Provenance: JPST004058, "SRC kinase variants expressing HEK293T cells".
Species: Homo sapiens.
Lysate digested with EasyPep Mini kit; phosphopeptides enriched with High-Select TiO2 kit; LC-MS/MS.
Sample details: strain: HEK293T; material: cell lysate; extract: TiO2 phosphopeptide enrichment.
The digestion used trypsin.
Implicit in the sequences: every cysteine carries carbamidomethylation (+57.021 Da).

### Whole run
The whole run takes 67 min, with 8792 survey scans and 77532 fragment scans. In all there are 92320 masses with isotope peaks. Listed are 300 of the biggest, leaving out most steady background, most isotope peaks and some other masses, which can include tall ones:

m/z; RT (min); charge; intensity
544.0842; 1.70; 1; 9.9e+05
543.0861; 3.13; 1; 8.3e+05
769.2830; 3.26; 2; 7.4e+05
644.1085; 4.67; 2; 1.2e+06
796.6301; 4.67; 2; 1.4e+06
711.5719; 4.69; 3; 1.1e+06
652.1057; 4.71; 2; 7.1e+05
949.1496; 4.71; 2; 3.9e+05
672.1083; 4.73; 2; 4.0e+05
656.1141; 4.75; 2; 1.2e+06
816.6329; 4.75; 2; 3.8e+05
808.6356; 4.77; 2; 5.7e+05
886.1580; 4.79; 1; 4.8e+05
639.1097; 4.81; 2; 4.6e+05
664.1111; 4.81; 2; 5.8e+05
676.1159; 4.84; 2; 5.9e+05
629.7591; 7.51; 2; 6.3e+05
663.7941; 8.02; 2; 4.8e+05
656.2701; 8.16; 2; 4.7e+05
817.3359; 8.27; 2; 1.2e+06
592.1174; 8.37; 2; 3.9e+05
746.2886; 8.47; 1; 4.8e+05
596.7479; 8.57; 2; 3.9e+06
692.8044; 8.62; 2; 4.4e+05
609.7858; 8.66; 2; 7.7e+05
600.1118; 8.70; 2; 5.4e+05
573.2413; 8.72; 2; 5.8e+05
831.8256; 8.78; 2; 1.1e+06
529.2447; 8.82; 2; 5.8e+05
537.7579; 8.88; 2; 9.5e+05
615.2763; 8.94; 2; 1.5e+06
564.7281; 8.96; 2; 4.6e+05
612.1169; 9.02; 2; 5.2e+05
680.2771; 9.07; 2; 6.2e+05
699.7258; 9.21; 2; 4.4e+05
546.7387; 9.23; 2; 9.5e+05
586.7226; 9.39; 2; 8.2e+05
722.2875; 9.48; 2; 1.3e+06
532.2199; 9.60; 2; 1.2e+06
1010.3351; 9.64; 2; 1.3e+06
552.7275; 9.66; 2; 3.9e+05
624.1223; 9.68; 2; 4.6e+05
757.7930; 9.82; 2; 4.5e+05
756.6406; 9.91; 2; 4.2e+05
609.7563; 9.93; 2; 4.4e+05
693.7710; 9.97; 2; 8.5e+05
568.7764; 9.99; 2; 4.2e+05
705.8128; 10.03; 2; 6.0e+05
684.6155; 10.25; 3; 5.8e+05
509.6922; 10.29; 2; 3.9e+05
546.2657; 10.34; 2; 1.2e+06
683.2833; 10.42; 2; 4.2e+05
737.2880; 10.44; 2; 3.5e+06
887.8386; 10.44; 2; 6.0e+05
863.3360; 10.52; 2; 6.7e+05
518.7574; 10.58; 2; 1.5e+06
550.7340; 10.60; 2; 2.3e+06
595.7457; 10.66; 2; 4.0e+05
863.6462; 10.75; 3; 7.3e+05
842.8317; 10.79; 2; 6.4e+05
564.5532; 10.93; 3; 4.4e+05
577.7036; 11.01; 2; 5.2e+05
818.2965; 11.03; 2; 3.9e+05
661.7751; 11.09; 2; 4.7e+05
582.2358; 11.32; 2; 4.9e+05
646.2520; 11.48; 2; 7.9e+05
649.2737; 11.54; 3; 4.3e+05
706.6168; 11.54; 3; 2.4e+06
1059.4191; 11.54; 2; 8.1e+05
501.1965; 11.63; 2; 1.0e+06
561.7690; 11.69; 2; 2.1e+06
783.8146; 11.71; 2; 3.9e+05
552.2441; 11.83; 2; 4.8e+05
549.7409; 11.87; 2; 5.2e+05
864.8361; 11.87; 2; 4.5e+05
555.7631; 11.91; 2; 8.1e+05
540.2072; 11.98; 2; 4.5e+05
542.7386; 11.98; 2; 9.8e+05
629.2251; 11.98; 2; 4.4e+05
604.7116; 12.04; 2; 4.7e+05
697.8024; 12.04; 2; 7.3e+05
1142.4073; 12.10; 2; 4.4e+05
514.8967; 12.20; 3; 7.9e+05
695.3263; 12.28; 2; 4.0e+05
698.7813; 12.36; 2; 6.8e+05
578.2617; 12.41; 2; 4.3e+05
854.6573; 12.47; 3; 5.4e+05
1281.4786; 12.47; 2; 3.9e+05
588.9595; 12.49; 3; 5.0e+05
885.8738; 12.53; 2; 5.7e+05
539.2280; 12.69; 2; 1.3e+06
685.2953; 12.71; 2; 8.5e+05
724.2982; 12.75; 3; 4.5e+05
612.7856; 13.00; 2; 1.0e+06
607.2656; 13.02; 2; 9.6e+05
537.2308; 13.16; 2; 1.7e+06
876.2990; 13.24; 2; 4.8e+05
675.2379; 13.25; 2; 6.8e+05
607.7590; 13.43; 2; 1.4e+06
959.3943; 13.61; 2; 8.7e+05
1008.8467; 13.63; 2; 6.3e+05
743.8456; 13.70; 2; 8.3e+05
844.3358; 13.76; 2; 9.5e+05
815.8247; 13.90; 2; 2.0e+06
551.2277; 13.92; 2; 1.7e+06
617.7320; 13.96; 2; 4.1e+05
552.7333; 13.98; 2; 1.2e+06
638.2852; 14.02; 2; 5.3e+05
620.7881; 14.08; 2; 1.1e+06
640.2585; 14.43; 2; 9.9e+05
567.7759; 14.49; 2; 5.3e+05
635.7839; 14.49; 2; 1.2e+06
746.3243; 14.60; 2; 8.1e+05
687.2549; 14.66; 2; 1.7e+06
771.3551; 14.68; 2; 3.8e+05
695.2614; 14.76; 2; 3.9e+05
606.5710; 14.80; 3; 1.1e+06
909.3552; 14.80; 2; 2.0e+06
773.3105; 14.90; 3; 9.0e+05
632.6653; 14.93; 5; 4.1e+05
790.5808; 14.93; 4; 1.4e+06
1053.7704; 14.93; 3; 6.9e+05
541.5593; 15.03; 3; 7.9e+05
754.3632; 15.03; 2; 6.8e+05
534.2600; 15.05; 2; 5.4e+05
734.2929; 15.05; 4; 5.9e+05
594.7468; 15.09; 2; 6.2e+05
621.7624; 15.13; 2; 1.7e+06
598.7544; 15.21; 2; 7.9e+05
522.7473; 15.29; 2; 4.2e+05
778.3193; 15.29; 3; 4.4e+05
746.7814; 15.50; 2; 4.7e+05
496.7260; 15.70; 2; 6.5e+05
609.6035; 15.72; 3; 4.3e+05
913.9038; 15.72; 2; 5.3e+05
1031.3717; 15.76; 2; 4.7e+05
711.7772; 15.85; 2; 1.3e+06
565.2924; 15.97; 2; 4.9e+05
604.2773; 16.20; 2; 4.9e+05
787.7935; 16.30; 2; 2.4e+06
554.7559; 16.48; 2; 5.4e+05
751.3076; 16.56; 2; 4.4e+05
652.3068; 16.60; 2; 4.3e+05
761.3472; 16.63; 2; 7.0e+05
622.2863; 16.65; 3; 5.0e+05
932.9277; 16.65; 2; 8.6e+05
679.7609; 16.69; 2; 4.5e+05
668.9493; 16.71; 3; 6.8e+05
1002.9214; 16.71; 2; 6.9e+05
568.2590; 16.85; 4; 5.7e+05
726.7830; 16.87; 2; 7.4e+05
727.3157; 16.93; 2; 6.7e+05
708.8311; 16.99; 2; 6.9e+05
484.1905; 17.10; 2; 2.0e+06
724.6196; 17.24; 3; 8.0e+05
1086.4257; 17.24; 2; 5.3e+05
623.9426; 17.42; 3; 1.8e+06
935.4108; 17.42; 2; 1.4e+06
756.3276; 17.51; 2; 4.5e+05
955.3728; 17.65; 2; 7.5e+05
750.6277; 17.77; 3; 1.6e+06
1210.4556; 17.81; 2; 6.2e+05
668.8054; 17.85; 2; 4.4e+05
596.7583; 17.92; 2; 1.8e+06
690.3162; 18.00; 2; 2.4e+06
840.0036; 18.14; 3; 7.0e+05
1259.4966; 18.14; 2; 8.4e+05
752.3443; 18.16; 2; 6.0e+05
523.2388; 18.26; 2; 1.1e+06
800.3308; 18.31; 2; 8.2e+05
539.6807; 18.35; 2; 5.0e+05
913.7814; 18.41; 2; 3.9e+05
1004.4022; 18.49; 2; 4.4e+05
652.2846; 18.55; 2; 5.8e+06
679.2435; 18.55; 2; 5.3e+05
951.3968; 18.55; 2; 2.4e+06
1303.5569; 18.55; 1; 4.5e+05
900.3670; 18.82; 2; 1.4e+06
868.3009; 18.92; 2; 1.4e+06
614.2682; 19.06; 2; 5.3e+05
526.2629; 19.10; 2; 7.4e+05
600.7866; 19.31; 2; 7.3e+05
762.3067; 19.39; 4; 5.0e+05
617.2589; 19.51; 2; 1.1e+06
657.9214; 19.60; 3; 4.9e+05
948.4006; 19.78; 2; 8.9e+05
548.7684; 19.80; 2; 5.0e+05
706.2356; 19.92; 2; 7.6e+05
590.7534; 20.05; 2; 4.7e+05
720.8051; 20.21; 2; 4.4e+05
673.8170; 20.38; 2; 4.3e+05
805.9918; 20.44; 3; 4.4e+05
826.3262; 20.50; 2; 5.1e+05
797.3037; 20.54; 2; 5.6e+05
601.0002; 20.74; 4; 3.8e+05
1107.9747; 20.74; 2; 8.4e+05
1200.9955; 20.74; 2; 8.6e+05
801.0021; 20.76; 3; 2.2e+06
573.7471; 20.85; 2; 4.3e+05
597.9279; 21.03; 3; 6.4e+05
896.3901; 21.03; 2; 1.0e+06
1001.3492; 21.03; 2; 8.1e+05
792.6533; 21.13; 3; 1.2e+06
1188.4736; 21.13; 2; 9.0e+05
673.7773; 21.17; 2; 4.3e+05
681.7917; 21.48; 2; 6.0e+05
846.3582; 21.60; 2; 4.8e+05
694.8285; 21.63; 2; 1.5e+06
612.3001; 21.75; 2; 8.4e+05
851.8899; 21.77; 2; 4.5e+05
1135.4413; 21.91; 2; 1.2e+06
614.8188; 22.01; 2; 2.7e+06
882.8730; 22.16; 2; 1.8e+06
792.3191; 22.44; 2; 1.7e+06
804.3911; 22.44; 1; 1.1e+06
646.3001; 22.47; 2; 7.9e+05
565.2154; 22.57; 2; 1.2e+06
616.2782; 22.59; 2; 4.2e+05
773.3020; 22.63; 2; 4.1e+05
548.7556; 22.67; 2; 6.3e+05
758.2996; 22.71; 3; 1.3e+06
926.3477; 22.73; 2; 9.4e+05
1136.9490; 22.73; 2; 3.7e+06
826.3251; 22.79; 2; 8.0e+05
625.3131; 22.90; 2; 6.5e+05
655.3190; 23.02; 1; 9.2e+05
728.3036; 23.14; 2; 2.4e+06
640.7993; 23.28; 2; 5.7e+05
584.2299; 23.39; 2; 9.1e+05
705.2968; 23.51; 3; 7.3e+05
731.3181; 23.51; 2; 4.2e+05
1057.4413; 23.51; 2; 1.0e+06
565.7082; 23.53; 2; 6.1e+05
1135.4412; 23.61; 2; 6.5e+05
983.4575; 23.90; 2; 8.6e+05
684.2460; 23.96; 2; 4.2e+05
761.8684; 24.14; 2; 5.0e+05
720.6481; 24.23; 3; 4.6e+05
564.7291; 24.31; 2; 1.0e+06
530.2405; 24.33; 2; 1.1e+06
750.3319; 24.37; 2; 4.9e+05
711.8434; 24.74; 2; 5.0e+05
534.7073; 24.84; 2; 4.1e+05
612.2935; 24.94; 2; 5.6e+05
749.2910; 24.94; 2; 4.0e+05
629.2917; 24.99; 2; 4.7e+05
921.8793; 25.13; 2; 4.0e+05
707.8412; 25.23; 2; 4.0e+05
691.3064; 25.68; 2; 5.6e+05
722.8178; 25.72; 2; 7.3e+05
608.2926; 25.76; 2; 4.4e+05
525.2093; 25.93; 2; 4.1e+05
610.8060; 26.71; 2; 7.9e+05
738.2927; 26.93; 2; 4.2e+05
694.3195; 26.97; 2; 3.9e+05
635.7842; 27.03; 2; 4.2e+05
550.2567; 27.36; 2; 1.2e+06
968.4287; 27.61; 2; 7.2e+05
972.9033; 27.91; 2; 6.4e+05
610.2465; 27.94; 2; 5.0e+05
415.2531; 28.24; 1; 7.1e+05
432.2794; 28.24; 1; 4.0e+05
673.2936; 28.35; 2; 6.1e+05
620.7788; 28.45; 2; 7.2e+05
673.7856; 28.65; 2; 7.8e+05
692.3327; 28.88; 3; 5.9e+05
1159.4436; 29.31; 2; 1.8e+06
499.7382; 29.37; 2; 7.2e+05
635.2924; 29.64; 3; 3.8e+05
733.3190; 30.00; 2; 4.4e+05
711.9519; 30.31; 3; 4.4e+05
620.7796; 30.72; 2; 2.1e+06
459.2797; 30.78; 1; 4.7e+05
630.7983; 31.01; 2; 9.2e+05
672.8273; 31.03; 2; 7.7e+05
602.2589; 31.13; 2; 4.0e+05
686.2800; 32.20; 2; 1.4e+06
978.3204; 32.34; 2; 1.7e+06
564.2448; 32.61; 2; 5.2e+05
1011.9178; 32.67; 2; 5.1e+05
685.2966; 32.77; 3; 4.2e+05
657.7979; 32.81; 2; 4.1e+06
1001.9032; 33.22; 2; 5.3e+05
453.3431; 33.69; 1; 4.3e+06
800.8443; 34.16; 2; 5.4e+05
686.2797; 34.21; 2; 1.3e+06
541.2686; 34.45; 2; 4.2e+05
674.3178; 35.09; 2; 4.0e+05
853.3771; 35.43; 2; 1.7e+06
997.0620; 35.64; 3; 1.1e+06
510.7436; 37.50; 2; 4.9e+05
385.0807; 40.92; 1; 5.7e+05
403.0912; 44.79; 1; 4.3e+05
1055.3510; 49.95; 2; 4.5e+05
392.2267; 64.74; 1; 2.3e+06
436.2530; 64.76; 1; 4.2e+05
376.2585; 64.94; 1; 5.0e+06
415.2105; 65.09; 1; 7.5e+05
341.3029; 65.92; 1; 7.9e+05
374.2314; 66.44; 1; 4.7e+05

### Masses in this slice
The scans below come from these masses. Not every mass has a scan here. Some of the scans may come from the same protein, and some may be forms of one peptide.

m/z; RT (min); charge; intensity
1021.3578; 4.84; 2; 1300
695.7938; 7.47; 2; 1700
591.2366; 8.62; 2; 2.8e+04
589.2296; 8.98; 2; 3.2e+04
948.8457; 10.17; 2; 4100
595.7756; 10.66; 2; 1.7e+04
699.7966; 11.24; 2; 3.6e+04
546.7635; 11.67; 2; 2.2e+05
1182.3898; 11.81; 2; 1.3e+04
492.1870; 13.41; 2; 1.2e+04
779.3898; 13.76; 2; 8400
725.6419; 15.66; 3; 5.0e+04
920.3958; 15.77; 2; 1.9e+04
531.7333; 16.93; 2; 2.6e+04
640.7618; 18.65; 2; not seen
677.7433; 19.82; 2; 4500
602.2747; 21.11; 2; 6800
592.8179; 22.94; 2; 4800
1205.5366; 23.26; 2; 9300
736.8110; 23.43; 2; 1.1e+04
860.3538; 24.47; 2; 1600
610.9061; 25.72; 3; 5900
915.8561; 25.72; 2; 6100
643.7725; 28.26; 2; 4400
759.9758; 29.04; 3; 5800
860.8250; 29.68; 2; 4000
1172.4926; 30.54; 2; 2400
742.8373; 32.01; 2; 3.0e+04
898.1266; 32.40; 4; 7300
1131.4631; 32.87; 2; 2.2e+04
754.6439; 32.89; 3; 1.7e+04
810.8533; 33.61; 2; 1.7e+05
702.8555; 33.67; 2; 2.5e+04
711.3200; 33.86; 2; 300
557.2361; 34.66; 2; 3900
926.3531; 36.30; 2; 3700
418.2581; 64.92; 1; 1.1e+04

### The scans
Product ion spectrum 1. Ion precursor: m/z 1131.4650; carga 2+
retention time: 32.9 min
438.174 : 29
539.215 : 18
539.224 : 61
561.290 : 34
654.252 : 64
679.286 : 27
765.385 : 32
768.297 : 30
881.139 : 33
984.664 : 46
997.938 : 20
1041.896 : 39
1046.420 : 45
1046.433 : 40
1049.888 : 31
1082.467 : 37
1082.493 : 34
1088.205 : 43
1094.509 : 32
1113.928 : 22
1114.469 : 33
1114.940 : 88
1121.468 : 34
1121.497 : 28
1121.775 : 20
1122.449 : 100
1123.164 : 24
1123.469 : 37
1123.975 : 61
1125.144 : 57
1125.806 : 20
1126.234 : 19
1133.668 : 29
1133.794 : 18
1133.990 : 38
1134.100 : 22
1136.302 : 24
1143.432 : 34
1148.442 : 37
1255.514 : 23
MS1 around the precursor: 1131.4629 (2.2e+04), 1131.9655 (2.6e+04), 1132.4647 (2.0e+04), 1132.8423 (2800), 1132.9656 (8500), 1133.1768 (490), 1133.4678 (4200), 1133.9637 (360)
Proposed peptide: GNHETDNMNQIY(+79.97)GFEGEVK
Posterior probability: 90%
Fragment annotation:
561.290 y5
765.385 y7
1121.497 y9
438.174 b4
539.224 b5
654.252 b6
768.297 b7
1082.493 precursor-H3PO4++

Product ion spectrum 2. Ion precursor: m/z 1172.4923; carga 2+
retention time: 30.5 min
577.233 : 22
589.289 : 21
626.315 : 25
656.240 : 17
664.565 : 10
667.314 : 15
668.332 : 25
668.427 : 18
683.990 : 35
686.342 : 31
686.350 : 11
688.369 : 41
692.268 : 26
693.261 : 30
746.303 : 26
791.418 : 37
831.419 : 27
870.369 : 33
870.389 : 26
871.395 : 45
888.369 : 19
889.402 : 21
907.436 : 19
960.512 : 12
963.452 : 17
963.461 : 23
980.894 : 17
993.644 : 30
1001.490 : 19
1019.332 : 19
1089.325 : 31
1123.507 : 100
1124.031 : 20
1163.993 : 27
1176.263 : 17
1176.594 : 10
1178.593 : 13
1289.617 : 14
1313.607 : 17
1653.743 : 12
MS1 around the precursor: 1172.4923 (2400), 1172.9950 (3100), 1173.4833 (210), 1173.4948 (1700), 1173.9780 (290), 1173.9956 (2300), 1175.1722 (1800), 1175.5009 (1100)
Proposed peptide: SCDELSPVS(+79.97)PTQGGYPSEPTR
Posterior probability: 80%
Close rivals: SCDELS(+79.97)PVSPTQGGYPSEPTR 5%
Localization is not certain.
Fragment annotation for the first candidate:
589.289 y5
686.350 y6
963.452 y9
1289.617 y12
870.389 y16++
692.268 b6
888.369 b8
668.332 y6-H2O
889.402 y8-NH3
870.369 b8-H2O
1123.507 precursor-H3PO4++
1163.993 precursor-NH3++

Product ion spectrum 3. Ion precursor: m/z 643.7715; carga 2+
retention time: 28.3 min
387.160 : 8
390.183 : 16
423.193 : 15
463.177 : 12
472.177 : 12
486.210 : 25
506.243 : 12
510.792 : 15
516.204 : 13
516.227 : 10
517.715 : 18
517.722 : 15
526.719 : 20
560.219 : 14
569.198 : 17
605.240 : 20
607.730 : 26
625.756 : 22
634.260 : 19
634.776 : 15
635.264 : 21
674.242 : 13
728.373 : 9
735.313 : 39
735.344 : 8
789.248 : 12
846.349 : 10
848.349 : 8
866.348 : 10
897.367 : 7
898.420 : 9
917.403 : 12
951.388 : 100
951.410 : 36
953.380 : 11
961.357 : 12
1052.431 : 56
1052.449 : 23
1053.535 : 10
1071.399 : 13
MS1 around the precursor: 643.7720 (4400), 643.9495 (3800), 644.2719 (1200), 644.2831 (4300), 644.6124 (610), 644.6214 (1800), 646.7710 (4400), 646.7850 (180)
Proposed peptide: AYTSETY(+79.97)LMK
Posterior probability: 99%
Fragment annotation:
634.260 y4
735.313 y5
951.388 y7
1052.431 y8
526.719 y8++
423.193 b4
846.349 y6-H2O
517.715 y8-H2O++
635.264 precursor-NH3++

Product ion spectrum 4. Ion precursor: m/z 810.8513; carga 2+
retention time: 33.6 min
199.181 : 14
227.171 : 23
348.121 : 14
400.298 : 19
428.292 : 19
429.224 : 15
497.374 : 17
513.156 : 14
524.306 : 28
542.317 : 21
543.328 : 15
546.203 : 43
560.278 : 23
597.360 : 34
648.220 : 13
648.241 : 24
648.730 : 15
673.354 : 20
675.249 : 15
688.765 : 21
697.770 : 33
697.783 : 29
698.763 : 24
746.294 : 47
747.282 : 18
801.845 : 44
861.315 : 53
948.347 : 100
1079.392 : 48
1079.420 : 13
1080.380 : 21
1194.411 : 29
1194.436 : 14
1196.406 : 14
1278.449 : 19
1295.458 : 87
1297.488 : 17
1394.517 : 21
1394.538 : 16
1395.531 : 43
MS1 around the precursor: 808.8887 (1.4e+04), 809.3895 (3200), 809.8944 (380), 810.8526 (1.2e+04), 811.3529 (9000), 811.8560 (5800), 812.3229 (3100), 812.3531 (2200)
Proposed peptide: LLVTDMSDAEQY(+79.97)R
Posterior probability: 99%
Fragment annotation:
546.203 y3
675.249 y4
746.294 y5
861.315 y6
948.347 y7
1079.392 y8
1194.411 y9
1295.458 y10
648.241 y10++
1394.538 y11
697.770 y11++
227.171 b2
542.317 b5
673.354 b6
1278.449 y10-NH3
688.765 y11-H2O++
524.306 b5-H2O
199.181 a2
801.845 precursor-H2O++
348.121 internal TDM

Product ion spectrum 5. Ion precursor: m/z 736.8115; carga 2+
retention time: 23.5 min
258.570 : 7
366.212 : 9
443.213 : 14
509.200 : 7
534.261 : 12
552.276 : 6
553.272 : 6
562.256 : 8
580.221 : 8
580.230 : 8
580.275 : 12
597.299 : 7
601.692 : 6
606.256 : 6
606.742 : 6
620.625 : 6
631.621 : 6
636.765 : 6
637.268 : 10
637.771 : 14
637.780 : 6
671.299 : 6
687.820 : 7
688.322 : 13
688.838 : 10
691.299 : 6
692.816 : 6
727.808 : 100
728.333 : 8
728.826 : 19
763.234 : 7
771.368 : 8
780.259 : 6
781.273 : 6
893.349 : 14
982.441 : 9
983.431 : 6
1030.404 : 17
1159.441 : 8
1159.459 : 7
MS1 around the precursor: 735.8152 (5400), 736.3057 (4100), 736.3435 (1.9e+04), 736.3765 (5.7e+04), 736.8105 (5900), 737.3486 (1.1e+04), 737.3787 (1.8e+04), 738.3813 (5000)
Proposed peptide: EALEHLCTY(+79.97)EK
Posterior probability: 99%
Fragment annotation:
780.259 y5
893.349 y6
1030.404 y7
1159.441 y8
580.230 y8++
636.765 y9++
443.213 b4
580.275 b5
763.234 y5-NH3
562.256 b5-H2O
552.276 a5
687.820 precursor-H3PO4++
727.808 precursor-H2O++

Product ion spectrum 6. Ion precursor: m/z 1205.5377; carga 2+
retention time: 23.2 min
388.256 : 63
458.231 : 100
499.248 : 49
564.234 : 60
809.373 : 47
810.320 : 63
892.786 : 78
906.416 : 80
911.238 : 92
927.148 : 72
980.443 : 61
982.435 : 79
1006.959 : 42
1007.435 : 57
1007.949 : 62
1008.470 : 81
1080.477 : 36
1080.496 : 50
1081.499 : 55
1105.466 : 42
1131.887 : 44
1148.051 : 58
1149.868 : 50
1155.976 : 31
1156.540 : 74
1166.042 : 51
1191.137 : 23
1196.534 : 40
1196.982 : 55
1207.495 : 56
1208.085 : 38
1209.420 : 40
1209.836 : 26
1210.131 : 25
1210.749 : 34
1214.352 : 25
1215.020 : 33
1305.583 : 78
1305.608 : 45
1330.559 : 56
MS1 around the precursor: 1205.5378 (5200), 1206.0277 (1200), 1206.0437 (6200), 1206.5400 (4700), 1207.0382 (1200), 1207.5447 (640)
Proposed peptide: GGAPDPSPGATATPGAPAQPSS(+79.97)PDAR
Posterior probability: 45%
Close rivals: GGAPDPSPGATATPGAPAQPS(+79.97)SPDAR 10%
Localization is not certain.
Fragment annotation for the first candidate:
458.231 y4
1105.466 y10
1006.959 y21++
1080.496 b13
1305.608 b16
1156.540 precursor-H3PO4++
1196.534 precursor-H2O++
499.248 internal PGATAT
1081.499 b13 isotope

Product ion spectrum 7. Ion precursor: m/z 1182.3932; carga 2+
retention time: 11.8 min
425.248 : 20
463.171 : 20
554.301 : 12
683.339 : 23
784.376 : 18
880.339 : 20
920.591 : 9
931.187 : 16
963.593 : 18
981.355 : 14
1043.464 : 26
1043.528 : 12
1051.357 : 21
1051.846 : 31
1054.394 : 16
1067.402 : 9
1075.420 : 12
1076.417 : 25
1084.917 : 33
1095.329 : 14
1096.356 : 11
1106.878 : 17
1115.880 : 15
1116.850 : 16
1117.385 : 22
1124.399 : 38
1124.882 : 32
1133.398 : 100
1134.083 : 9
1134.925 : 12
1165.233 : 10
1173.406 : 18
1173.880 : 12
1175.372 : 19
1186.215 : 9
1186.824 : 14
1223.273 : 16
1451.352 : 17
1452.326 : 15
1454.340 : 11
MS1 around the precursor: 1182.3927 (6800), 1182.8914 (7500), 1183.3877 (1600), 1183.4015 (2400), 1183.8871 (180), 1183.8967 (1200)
Proposed peptide: KPAQEETEETS(+79.97)S(+79.97)QES(+79.97)AEED
Posterior probability: 15%
Close rivals: KPAQEETEET(+79.97)S(+79.97)S(+79.97)QESAEED 10%; KPAQEETEET(+79.97)S(+79.97)SQES(+79.97)AEED 10%; KPAQEETEET(+79.97)SS(+79.97)QES(+79.97)AEED 5%
Localization is not certain.
Fragment annotation for the first candidate:
463.171 y4
1451.352 y11
425.248 b4
554.301 b5
683.339 b6
784.376 b7
1051.357 b17++
1115.880 b18++
1106.878 b18-H2O++
1133.398 precursor-H3PO4++
1173.406 precursor-H2O++
1173.880 precursor-NH3++

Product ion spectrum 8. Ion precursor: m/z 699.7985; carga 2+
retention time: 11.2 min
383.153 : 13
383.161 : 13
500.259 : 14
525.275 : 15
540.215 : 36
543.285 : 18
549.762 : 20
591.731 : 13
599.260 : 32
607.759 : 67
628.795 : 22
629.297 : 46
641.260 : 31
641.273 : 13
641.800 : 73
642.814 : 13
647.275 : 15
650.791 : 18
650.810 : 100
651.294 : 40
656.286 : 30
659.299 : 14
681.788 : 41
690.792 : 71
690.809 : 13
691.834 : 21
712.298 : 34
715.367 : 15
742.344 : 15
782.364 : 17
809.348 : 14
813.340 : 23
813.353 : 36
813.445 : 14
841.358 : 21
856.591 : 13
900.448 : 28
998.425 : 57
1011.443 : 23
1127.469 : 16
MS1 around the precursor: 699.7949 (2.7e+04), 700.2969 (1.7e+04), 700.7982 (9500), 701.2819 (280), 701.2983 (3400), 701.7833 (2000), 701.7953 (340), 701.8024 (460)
Proposed peptide: SPSEGQTATTS(+79.97)PR
Posterior probability: 85%
Close rivals: SPSEGQTATT(+79.97)SPR 10%
Localization is not certain.
Fragment annotation for the first candidate:
540.215 y4
641.260 y5
712.298 y6
813.353 y7
998.425 y9
1127.469 y10
607.759 y11++
656.286 y12++
543.285 y5-H3PO4
715.367 y7-H3PO4
900.448 y9-H3PO4
647.275 y12-H2O++
383.153 b4-H2O
841.358 b9-H2O
650.810 precursor-H3PO4++
690.792 precursor-H2O++

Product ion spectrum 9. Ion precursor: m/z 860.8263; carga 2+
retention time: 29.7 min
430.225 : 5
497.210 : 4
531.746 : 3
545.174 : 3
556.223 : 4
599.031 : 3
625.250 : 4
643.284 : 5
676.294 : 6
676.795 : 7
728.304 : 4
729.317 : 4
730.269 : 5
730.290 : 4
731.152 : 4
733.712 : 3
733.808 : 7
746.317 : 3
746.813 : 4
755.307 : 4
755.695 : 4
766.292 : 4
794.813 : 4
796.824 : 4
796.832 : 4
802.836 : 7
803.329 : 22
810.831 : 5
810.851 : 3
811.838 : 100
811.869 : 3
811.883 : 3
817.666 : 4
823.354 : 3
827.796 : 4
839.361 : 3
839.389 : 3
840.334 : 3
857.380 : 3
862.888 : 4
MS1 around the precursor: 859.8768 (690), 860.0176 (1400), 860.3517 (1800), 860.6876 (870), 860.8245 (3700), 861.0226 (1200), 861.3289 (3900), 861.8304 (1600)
Proposed peptide: SS(+79.97)DPWSNSHFPHEN
Posterior probability: 45%
Close rivals: S(+79.97)SDPWSNSHFPHEN 40%
Localization is not certain.
Fragment annotation for the first candidate:
643.284 y5
676.294 y11++
733.808 y12++
730.269 b12++
811.838 precursor-H3PO4++
676.795 y11++ isotope

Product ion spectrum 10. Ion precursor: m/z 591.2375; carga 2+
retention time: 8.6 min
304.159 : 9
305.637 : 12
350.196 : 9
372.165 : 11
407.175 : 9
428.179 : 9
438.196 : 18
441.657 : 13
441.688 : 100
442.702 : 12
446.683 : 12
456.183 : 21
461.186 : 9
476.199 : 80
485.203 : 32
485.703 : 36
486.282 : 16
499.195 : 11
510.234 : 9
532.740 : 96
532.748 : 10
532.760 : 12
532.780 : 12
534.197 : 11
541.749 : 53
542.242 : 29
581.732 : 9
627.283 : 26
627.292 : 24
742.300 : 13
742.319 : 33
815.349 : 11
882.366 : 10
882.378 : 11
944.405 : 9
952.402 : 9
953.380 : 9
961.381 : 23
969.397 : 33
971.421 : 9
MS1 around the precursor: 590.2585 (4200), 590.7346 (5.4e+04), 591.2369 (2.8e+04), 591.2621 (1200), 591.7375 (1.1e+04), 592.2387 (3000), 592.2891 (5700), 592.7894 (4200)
Proposed peptide: LSS(+79.97)MAAAGS(+79.97)VK
Posterior probability: 30%
Close rivals: LS(+79.97)SMAAAGS(+79.97)VK 20%; LS(+79.97)S(+79.97)MAAAGSVK 10%
Localization is not certain.
Fragment annotation for the first candidate:
485.703 y10-H3PO4++
542.242 precursor-H3PO4++

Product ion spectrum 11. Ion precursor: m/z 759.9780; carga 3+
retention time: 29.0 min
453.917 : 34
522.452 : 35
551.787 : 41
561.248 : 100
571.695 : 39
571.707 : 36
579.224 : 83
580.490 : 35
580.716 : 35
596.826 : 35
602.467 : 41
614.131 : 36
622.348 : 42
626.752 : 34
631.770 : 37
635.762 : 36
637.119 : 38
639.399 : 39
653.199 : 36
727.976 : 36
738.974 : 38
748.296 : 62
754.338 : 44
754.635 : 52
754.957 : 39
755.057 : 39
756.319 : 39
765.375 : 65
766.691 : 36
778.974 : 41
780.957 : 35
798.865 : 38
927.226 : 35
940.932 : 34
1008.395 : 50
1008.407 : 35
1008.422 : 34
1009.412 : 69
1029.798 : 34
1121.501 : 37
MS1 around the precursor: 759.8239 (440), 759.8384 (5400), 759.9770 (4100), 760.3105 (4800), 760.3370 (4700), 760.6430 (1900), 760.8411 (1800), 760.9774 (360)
Proposed peptide: GNHETDNM(+15.99)NQIY(+79.97)GFEGEVK
Posterior probability: 60%
Fragment annotation:
765.375 y7
1008.407 y8
1121.501 y9
561.248 y9++
579.224 b10++
635.762 b11++
626.752 b11-H2O++

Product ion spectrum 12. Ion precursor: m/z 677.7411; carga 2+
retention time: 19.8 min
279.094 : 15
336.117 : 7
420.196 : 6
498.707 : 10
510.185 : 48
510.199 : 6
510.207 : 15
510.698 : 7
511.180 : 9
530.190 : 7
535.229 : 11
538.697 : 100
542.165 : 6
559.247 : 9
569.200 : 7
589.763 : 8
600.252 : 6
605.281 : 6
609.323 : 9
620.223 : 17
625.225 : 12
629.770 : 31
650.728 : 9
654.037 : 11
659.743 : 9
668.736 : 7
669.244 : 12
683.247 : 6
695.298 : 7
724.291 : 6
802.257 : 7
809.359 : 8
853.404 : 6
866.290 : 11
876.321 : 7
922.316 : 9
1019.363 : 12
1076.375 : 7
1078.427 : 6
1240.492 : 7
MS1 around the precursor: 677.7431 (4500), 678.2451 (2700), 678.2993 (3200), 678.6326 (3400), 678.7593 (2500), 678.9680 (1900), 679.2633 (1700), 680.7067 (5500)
Proposed peptide: DYGPGSY(+79.97)GGMDR
Posterior probability: 85%
Close rivals: DYGPGS(+79.97)YGGMDR 5%
Localization is not certain.
Fragment annotation for the first candidate:
535.229 y5
922.316 y8
1019.363 y9
510.185 y9++
1076.375 y10
538.697 y10++
620.223 y11++
279.094 b2
336.117 b3
530.190 y10-NH3++
802.257 b7-H2O
668.736 precursor-H2O++
542.165 internal PGSY(+79.97)G

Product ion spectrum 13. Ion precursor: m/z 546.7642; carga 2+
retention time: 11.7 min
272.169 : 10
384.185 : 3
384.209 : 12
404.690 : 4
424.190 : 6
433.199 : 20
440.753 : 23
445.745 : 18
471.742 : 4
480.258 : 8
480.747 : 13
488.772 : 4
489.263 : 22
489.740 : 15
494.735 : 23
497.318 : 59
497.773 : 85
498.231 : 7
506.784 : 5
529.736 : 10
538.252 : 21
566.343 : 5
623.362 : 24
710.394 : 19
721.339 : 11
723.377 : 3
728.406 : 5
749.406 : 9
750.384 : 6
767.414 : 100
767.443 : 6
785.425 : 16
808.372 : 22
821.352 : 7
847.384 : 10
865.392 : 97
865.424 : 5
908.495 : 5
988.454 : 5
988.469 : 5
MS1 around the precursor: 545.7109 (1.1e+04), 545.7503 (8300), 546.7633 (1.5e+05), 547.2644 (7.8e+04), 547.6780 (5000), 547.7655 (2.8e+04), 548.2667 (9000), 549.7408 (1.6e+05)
Proposed peptide: LNGQS(+79.97)PGLAR
Posterior probability: 90%
Fragment annotation:
808.372 y7
404.690 y7++
865.392 y8
433.199 y8++
710.394 y7-H3PO4
767.414 y8-H3PO4
384.209 y8-H3PO4++
424.190 y8-H2O++
497.773 precursor-H3PO4++
538.252 precursor-NH3++

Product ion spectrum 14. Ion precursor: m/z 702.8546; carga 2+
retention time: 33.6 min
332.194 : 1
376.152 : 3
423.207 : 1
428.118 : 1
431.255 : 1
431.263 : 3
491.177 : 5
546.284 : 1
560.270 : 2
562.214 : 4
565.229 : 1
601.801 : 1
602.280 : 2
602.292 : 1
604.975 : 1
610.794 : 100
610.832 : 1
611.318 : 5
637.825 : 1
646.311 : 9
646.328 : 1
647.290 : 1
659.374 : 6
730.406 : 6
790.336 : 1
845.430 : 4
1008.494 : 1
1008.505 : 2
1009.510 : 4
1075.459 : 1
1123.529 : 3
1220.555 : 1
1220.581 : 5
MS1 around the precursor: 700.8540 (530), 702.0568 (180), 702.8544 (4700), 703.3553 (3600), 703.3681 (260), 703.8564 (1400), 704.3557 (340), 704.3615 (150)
Proposed peptide: LAPDYDALDVANK
Posterior probability: 99%
Fragment annotation:
332.194 y3
431.263 y4
546.284 y5
659.374 y6
730.406 y7
845.430 y8
1008.505 y9
1123.529 y10
1220.581 y11
610.794 y11++
646.311 y12++
560.270 b5
602.280 y11-NH3++
376.152 internal PDY
491.177 internal PDYD
562.214 internal PDYDA

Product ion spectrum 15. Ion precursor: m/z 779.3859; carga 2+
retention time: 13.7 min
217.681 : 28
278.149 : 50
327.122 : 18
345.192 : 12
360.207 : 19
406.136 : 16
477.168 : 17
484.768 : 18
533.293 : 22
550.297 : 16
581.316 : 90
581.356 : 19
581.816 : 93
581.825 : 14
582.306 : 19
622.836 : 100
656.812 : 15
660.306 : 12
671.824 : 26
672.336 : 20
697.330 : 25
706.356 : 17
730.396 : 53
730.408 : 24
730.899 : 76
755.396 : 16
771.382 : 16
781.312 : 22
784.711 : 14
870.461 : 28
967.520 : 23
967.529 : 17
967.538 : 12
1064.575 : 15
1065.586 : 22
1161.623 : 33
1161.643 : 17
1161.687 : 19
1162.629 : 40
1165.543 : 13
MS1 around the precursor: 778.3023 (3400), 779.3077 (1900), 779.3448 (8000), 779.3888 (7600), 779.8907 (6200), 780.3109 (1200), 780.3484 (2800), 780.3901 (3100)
Proposed peptide: SKT(+79.97)PPPPPQTAQTK
Posterior probability: 85%
Fragment annotation:
870.461 y8
967.520 y9
1064.575 y10
1161.623 y11
581.316 y11++
671.824 y12++
622.836 y12-H3PO4++
697.330 b13-H2O++
730.396 precursor-H3PO4++
581.816 y11++ isotope
730.899 precursor-H3PO4++ isotope
1162.629 y11 isotope

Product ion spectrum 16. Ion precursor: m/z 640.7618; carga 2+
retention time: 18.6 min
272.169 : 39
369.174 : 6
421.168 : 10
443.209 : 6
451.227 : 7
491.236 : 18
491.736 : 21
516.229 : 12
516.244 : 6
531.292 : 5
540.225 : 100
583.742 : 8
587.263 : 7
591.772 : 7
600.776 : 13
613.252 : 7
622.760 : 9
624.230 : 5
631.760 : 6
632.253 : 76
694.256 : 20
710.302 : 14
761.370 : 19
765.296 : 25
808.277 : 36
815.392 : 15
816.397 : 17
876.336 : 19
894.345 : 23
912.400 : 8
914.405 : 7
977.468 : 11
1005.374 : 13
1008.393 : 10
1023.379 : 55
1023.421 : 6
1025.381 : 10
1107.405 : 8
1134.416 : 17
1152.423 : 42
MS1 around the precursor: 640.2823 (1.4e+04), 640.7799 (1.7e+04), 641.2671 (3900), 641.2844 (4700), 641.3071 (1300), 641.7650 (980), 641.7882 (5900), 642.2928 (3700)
Proposed peptide: KEEEAY(+79.97)FER
Posterior probability: 99%
Fragment annotation:
451.227 y3
694.256 y4
765.296 y5
894.345 y6
1023.379 y7
1152.423 y8
516.229 b4
587.263 b5
876.336 y6-H2O
1005.374 y7-H2O
1134.416 y8-H2O
369.174 b3-H2O
591.772 precursor-H3PO4++
631.760 precursor-H2O++
632.253 precursor-NH3++

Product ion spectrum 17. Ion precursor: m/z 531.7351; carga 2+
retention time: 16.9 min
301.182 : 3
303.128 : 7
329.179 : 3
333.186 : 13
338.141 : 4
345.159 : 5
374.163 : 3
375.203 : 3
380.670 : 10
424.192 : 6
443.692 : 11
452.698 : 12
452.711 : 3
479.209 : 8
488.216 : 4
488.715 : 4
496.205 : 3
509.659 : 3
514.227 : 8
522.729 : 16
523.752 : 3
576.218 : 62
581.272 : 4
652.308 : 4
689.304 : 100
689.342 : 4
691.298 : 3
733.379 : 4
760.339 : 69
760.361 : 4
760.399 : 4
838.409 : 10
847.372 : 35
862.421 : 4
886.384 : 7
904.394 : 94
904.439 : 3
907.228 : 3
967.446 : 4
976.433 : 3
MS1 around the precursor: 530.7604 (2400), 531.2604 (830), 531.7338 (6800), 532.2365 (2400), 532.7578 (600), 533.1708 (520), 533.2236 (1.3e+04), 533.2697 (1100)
Proposed peptide: SAGSALY(+79.97)ASR
Posterior probability: 99%
Fragment annotation:
333.186 y3
576.218 y4
689.304 y5
345.159 y5++
760.339 y6
380.670 y6++
847.372 y7
424.192 y7++
904.394 y8
452.698 y8++
488.216 y9++
303.128 b4
374.163 b5
886.384 y8-H2O
443.692 y8-H2O++
479.209 y9-H2O++
522.729 precursor-H2O++
329.179 internal GSAL
488.715 y9++ isotope

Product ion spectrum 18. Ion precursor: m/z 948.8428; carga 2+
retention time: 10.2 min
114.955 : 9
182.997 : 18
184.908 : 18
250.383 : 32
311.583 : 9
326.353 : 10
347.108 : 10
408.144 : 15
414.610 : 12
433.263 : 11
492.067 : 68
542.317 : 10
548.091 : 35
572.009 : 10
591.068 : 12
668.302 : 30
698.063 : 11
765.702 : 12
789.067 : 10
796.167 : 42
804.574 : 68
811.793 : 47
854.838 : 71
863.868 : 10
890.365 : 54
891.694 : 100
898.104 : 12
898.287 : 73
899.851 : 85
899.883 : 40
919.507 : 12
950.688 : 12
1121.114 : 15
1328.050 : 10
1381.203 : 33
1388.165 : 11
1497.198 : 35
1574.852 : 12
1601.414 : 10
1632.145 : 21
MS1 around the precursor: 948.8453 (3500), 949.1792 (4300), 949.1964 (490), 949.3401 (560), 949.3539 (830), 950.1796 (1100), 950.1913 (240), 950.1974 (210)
Proposed peptide: no peptide assigned

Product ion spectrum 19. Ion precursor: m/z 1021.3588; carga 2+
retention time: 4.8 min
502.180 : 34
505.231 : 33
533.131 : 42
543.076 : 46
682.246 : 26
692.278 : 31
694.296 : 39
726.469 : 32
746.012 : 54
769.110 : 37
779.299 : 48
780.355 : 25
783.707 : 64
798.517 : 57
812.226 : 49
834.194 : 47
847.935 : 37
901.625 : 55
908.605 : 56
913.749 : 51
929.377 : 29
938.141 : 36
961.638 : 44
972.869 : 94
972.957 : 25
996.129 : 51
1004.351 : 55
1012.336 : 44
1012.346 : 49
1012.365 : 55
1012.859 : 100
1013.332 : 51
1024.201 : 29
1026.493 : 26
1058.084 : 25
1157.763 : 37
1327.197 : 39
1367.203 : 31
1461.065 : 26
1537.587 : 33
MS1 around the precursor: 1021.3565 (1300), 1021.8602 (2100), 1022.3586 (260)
Proposed peptide: EEENKS(+79.97)S(+79.97)SEGGDAGNDTR
Posterior probability: 20%
Close rivals: EEENKS(+79.97)SS(+79.97)EGGDAGNDTR 15%; EEENKSS(+79.97)S(+79.97)EGGDAGNDTR 15%
Localization is not certain.
Fragment annotation for the first candidate:
505.231 y4
502.180 b4
1012.346 precursor-H2O++
1012.859 precursor-NH3++

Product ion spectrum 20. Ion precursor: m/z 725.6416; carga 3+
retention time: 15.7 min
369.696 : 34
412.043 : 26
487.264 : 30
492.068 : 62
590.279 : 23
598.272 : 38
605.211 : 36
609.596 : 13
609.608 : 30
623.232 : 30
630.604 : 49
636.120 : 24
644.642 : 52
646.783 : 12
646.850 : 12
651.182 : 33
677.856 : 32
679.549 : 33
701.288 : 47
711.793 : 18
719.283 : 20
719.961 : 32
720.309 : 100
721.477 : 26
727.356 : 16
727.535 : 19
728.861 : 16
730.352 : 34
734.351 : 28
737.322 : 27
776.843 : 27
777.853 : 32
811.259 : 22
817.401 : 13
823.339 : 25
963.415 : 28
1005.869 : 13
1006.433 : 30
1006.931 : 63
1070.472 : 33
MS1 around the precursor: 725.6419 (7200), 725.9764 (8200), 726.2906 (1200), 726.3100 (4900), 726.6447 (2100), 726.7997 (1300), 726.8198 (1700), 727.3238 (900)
Proposed peptide: YSDEQLNSGRQS(+79.97)PSQNER
Posterior probability: 55%
Fragment annotation:
730.352 y6
720.309 y12++
1006.433 y17++
623.232 b5
711.793 y12-NH3++
1006.931 y17++ isotope

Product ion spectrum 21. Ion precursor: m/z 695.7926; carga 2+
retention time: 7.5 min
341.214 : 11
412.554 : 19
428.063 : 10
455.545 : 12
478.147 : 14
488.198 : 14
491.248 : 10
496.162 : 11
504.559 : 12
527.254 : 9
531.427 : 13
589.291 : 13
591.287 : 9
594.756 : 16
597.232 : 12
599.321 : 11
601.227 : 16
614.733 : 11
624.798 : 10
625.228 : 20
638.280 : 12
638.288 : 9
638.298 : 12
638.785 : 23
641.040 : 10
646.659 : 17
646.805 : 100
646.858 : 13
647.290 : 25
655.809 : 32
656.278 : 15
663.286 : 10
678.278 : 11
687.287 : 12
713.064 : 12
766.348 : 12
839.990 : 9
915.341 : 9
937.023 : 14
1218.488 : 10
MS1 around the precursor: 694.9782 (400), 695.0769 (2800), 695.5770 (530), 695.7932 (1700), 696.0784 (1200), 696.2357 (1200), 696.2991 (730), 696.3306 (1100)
Proposed peptide: DSRVS(+79.97)TSSQESK
Posterior probability: 55%
Close rivals: DS(+79.97)RVSTSSQESK 15%; DSRVSTS(+79.97)SQESK 5%; DSRVSTSS(+79.97)QESK 5%
Localization is not certain.
Fragment annotation for the first candidate:
491.248 y4
766.348 y7
594.756 y10++
638.280 y11++
625.228 b5
647.290 y6-H2O
915.341 y8-H2O
589.291 y11-H3PO4++
527.254 b5-H3PO4
597.232 a5
646.805 precursor-H3PO4++
687.287 precursor-NH3++

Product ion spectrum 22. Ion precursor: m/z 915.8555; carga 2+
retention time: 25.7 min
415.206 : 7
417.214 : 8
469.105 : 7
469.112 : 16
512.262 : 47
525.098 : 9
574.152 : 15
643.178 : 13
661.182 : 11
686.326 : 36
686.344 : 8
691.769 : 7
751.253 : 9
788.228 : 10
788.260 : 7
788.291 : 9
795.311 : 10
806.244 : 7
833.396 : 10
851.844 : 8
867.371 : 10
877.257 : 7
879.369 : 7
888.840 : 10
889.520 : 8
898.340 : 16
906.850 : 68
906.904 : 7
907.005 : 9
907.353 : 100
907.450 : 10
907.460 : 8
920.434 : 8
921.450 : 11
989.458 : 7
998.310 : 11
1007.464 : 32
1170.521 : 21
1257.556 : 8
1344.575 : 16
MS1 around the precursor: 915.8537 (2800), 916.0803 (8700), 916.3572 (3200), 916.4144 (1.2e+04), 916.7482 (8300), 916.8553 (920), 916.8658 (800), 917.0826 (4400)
Proposed peptide: ENY(+79.97)SSYSSFSSPHMK
Posterior probability: 99%
Fragment annotation:
415.206 y3
512.262 y4
686.326 y6
833.396 y7
920.434 y8
1007.464 y9
1170.521 y10
1257.556 y11
1344.575 y12
574.152 b4
661.182 b5
998.310 b8
989.458 y9-H2O
469.112 b3-H2O
643.178 b5-H2O
806.244 b6-H2O
906.850 precursor-H2O++
907.353 precursor-NH3++

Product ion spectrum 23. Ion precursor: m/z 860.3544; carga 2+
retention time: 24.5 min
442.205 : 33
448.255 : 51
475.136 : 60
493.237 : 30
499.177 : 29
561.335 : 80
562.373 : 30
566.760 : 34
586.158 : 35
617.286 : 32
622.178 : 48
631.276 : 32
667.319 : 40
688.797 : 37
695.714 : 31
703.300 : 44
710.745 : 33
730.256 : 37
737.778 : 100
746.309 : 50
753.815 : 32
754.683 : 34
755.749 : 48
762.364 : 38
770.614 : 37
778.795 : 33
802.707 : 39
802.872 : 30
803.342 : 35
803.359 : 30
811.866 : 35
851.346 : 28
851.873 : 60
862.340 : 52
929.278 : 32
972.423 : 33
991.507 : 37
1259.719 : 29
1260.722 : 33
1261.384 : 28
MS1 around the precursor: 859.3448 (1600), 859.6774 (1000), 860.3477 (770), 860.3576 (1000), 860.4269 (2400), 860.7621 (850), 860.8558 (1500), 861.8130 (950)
Proposed peptide: SSDTS(+79.97)GNEASEIESVK
Posterior probability: 20%
Close rivals: S(+79.97)SDTSGNEASEIESVK 15%; SSDT(+79.97)SGNEASEIESVK 15%
Localization is not certain.
Fragment annotation for the first candidate:
991.507 y9
929.278 b9
851.346 precursor-H2O++

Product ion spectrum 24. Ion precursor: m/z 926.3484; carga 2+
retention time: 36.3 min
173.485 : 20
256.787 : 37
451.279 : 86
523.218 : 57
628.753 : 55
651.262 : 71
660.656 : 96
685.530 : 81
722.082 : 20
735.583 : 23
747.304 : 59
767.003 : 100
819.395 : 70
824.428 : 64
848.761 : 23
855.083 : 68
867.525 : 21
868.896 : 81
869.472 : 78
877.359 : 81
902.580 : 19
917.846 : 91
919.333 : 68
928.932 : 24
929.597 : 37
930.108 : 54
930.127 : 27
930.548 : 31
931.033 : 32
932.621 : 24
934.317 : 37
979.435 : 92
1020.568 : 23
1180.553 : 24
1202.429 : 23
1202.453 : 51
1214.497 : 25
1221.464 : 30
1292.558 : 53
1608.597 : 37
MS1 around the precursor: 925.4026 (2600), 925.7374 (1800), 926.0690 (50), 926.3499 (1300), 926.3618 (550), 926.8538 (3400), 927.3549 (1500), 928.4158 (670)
Proposed peptide: KDDYEYCMSEY(+79.97)LR
Posterior probability: 85%
Fragment annotation:
747.304 y5
1608.597 y11
651.262 b5
877.359 precursor-H3PO4++
917.846 precursor-NH3++

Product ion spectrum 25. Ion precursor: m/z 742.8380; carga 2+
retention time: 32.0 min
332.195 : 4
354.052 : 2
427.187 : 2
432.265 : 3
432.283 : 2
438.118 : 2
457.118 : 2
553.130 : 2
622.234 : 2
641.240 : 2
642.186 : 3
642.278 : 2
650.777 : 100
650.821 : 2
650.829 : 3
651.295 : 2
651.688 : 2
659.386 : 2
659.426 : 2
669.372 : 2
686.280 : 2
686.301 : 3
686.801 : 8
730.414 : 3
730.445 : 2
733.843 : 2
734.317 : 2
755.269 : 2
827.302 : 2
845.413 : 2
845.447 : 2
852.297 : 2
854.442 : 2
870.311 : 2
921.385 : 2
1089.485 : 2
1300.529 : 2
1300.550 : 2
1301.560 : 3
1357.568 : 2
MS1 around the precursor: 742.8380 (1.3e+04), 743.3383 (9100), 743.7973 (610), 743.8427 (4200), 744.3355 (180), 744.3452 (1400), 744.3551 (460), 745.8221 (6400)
Compared with scan 14, the neutral mass is about 79.97 Da heavier. The peaks in common include that scan's y3, y6, y7 and y8. Shifted by that mass, divided by the ion's charge: that scan's y11 to 1300.550, y11++ to 650.777, y12++ to 686.301.
Proposed peptide: LAPDY(+79.97)DALDVANK
Posterior probability: 90%
Fragment annotation:
332.195 y3
659.386 y6
730.414 y7
845.447 y8
1300.550 y11
650.777 y11++
686.301 y12++
755.269 b6
622.234 b5-H2O
921.385 b8-H2O
733.843 precursor-H2O++
642.186 internal PDY(+79.97)DA

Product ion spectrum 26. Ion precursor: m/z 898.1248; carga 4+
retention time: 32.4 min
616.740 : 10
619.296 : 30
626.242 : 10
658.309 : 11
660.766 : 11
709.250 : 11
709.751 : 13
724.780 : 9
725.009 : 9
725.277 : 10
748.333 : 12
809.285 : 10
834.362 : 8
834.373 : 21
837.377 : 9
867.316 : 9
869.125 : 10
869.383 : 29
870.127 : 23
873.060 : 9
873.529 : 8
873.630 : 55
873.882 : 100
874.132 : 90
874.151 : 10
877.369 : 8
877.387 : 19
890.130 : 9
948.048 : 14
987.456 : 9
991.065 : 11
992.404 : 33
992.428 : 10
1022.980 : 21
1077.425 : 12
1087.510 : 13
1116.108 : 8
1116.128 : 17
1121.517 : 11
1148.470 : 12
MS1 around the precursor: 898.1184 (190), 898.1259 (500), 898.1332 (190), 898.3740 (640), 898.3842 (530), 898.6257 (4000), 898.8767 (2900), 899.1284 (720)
Proposed peptide: unassigned

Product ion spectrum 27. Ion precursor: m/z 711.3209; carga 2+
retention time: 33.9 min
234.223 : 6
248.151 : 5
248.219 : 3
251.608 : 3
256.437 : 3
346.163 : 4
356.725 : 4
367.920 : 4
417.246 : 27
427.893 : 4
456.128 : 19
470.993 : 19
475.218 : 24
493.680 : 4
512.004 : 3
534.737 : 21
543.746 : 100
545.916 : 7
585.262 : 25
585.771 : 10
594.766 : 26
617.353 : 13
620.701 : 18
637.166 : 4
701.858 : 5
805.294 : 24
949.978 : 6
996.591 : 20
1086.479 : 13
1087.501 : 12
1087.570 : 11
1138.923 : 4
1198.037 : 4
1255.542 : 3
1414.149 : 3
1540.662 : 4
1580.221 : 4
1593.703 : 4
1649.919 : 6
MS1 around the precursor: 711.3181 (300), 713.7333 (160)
Proposed peptide: FSTPEY(+79.97)TVELR
Posterior probability: 90%
Fragment annotation:
417.246 y3
617.353 y5
1086.479 y8
543.746 y8++
805.294 b6
534.737 y8-H2O++
585.262 y9-H2O++

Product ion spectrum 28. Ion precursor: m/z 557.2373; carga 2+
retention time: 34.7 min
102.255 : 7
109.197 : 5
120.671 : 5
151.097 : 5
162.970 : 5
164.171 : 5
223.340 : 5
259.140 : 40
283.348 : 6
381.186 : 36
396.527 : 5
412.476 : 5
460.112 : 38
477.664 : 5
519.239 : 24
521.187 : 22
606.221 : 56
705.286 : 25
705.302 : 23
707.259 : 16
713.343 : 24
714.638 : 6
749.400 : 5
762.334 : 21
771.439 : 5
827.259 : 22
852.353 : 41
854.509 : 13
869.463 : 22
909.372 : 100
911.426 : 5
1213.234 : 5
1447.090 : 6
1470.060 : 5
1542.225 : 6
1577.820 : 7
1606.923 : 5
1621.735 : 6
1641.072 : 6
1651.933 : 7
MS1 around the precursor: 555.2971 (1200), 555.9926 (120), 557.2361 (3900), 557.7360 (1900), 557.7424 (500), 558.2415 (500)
Proposed peptide: GFGFVSY(+79.97)EK
Posterior probability: 98%
Fragment annotation:
606.221 y4
705.286 y5
852.353 y6
909.372 y7
460.112 internal SY(+79.97)E

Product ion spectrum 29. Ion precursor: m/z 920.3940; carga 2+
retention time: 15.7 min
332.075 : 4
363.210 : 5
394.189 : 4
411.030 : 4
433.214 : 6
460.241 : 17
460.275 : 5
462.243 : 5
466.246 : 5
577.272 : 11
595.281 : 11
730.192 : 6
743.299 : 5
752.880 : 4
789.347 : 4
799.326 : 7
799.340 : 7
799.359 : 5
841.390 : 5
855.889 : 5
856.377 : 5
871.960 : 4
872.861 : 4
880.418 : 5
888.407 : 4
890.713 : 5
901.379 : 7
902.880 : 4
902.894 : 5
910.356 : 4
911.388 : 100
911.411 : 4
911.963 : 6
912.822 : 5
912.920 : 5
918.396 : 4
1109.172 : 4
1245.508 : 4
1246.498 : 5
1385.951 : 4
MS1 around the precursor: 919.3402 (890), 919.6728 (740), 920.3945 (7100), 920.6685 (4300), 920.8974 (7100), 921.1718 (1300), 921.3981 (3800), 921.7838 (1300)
Proposed peptide: ELHNTPY(+79.97)GTASEPSEK
Posterior probability: 70%
Close rivals: ELHNTPYGTAS(+79.97)EPSEK 10%
Localization is not certain.
Fragment annotation for the first candidate:
460.241 y4
1245.508 y11
799.326 y14++
855.889 y15++
595.281 b5
888.407 y9-NH3
577.272 b5-H2O
911.388 precursor-H2O++

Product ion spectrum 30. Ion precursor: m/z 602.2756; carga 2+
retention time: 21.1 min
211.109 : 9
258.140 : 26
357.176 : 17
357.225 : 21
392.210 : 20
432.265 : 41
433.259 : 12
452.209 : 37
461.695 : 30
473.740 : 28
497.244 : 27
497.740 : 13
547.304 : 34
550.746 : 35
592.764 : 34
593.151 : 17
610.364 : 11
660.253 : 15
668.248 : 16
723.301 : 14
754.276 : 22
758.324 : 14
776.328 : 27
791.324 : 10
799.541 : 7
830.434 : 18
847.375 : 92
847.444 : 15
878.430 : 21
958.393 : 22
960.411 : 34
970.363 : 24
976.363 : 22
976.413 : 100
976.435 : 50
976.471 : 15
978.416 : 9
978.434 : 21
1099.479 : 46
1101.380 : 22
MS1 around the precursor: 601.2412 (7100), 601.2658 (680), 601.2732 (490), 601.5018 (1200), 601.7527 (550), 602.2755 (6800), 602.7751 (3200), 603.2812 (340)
Proposed peptide: NLEATY(+79.97)GTVR
Posterior probability: 55%
Close rivals: NLEAT(+79.97)YGTVR 30%
Localization is not certain.
Fragment annotation for the first candidate:
432.265 y4
776.328 y6
847.375 y7
976.413 y8
357.176 b3
357.225 y3-H2O
758.324 y6-H2O
958.393 y8-H2O
211.109 b2-NH3
754.276 b6-H2O

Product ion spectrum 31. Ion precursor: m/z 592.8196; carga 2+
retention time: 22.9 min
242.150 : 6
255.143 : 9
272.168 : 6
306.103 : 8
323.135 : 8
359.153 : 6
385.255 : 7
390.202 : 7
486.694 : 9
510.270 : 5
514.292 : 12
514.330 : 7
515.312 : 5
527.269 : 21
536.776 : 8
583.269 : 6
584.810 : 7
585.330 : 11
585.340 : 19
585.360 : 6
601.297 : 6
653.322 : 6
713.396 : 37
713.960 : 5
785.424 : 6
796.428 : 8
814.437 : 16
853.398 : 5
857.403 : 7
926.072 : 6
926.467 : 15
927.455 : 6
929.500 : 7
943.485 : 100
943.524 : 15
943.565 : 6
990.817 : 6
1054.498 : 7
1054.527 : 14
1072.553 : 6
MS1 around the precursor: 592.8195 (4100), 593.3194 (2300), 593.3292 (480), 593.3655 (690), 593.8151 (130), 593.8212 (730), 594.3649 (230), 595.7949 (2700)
Proposed peptide: IQETQAELPR
Posterior probability: 99%
Fragment annotation:
272.168 y2
385.255 y3
514.292 y4
585.340 y5
713.396 y6
814.437 y7
943.485 y8
242.150 b2
255.143 y2-NH3
796.428 y7-H2O
926.467 y8-NH3
1054.527 y9-NH3
527.269 y9-H2O++
583.269 b5-NH3
653.322 b6-H2O
359.153 internal QET

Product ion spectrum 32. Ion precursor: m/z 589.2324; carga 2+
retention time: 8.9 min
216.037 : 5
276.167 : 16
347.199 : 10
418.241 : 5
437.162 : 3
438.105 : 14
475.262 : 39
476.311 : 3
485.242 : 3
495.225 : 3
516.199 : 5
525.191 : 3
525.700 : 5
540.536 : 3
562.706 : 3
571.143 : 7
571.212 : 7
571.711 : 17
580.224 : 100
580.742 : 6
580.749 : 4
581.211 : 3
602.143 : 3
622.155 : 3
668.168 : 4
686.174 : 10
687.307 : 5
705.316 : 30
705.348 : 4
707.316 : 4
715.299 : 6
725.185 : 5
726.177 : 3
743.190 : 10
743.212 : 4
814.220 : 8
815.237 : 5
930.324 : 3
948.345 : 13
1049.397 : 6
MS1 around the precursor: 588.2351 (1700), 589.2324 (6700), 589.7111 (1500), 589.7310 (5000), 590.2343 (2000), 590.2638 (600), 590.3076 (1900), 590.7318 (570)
Proposed peptide: QTY(+79.97)DDGAATR
Posterior probability: 99%
Fragment annotation:
276.167 y2
418.241 y4
475.262 y5
705.316 y7
948.345 y8
1049.397 y9
687.307 y7-H2O
516.199 y9-H2O++
571.143 b4-NH3
686.174 b5-NH3
743.190 b6-NH3
814.220 b7-NH3
580.224 precursor-H2O++

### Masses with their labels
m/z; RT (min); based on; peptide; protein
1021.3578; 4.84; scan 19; EEENKS(+79.97)S(+79.97)SEGGDAGNDTR (only a guess); HDGFL3, if the peptide is right
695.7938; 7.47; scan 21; DSRVS(+79.97)TSSQESK (site uncertain); ZC3H14
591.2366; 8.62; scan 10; LSS(+79.97)MAAAGS(+79.97)VK (only a guess); BBS10, if the peptide is right
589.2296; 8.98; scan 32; QTY(+79.97)DDGAATR; ZC3H14
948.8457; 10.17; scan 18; unknown; -
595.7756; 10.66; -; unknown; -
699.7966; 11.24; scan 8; SPSEGQTATTS(+79.97)PR (site uncertain); APC
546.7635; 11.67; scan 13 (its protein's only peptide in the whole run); LNGQS(+79.97)PGLAR; ZDHHC8 (rests on one peptide)
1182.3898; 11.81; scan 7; KPAQEETEETS(+79.97)S(+79.97)QES(+79.97)AEED (only a guess); HMGA2, if the peptide is right
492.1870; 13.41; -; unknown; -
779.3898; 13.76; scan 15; SKT(+79.97)PPPPPQTAQTK; APC
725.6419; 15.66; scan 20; YSDEQLNSGRQS(+79.97)PSQNER (uncertain); APC, if the peptide is right
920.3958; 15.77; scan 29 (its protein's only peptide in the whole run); ELHNTPY(+79.97)GTASEPSEK (site uncertain); KCTD5 (rests on one peptide)
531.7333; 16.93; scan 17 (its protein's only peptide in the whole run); SAGSALY(+79.97)ASR; GMPPA (rests on one peptide)
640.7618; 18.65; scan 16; KEEEAY(+79.97)FER; PRPF18
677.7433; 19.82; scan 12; DYGPGSY(+79.97)GGMDR (site uncertain); ZNF326
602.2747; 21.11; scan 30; NLEATY(+79.97)GTVR (site uncertain); ANKRD26
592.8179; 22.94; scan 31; IQETQAELPR; MCM6
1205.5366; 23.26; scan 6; GGAPDPSPGATATPGAPAQPSS(+79.97)PDAR (only a guess); ZBTB7A, if the peptide is right
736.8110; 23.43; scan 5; EALEHLCTY(+79.97)EK; NAA15
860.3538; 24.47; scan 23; SSDTS(+79.97)GNEASEIESVK (only a guess); CENPU, if the peptide is right
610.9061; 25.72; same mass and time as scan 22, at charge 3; ENY(+79.97)SSYSSFSSPHMK; ZNF326
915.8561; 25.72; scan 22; ENY(+79.97)SSYSSFSSPHMK; ZNF326
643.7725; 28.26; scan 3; AYTSETY(+79.97)LMK; ZNF384 (or a close relative)
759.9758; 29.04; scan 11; GNHETDNM(+15.99)NQIY(+79.97)GFEGEVK (uncertain); PPP5C, if the peptide is right
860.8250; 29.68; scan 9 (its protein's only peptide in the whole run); SS(+79.97)DPWSNSHFPHEN (site uncertain); TMEM131 (rests on one peptide)
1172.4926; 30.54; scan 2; SCDELSPVS(+79.97)PTQGGYPSEPTR (site uncertain); TANC2
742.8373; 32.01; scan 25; LAPDY(+79.97)DALDVANK; RPL23A
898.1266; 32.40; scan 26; unknown; -
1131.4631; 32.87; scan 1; GNHETDNMNQIY(+79.97)GFEGEVK; PPP5C
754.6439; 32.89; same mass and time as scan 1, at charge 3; GNHETDNMNQIY(+79.97)GFEGEVK; PPP5C
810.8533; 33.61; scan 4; LLVTDMSDAEQY(+79.97)R; HAT1
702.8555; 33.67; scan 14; LAPDYDALDVANK; RPL23A
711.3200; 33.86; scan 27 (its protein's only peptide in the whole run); FSTPEY(+79.97)TVELR; ARHGAP27 (rests on one peptide)
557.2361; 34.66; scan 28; GFGFVSY(+79.97)EK; PABPC4
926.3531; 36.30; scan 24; KDDYEYCMSEY(+79.97)LR; RABGGTB
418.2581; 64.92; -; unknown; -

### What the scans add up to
- Scans 8 and 15: 2 peptides of Adenomatous polyposis coli protein (APC, P25054). These scans cover residues 1436-1449 and 2260-2272 of its 2843 residues. Scan 20 may belong here too.
- Scans 12 and 22: 2 peptides of DBIRD complex subunit ZNF326 (ZNF326, Q5BKZ1). These scans cover residues 25-36 and 152-166 of its 582 residues.
- Scans 21 and 32: 2 peptides of Zinc finger CCCH domain-containing protein 14 (ZC3H14, Q6PJT7). These scans cover residues 128-139 and 145-154 of its 736 residues.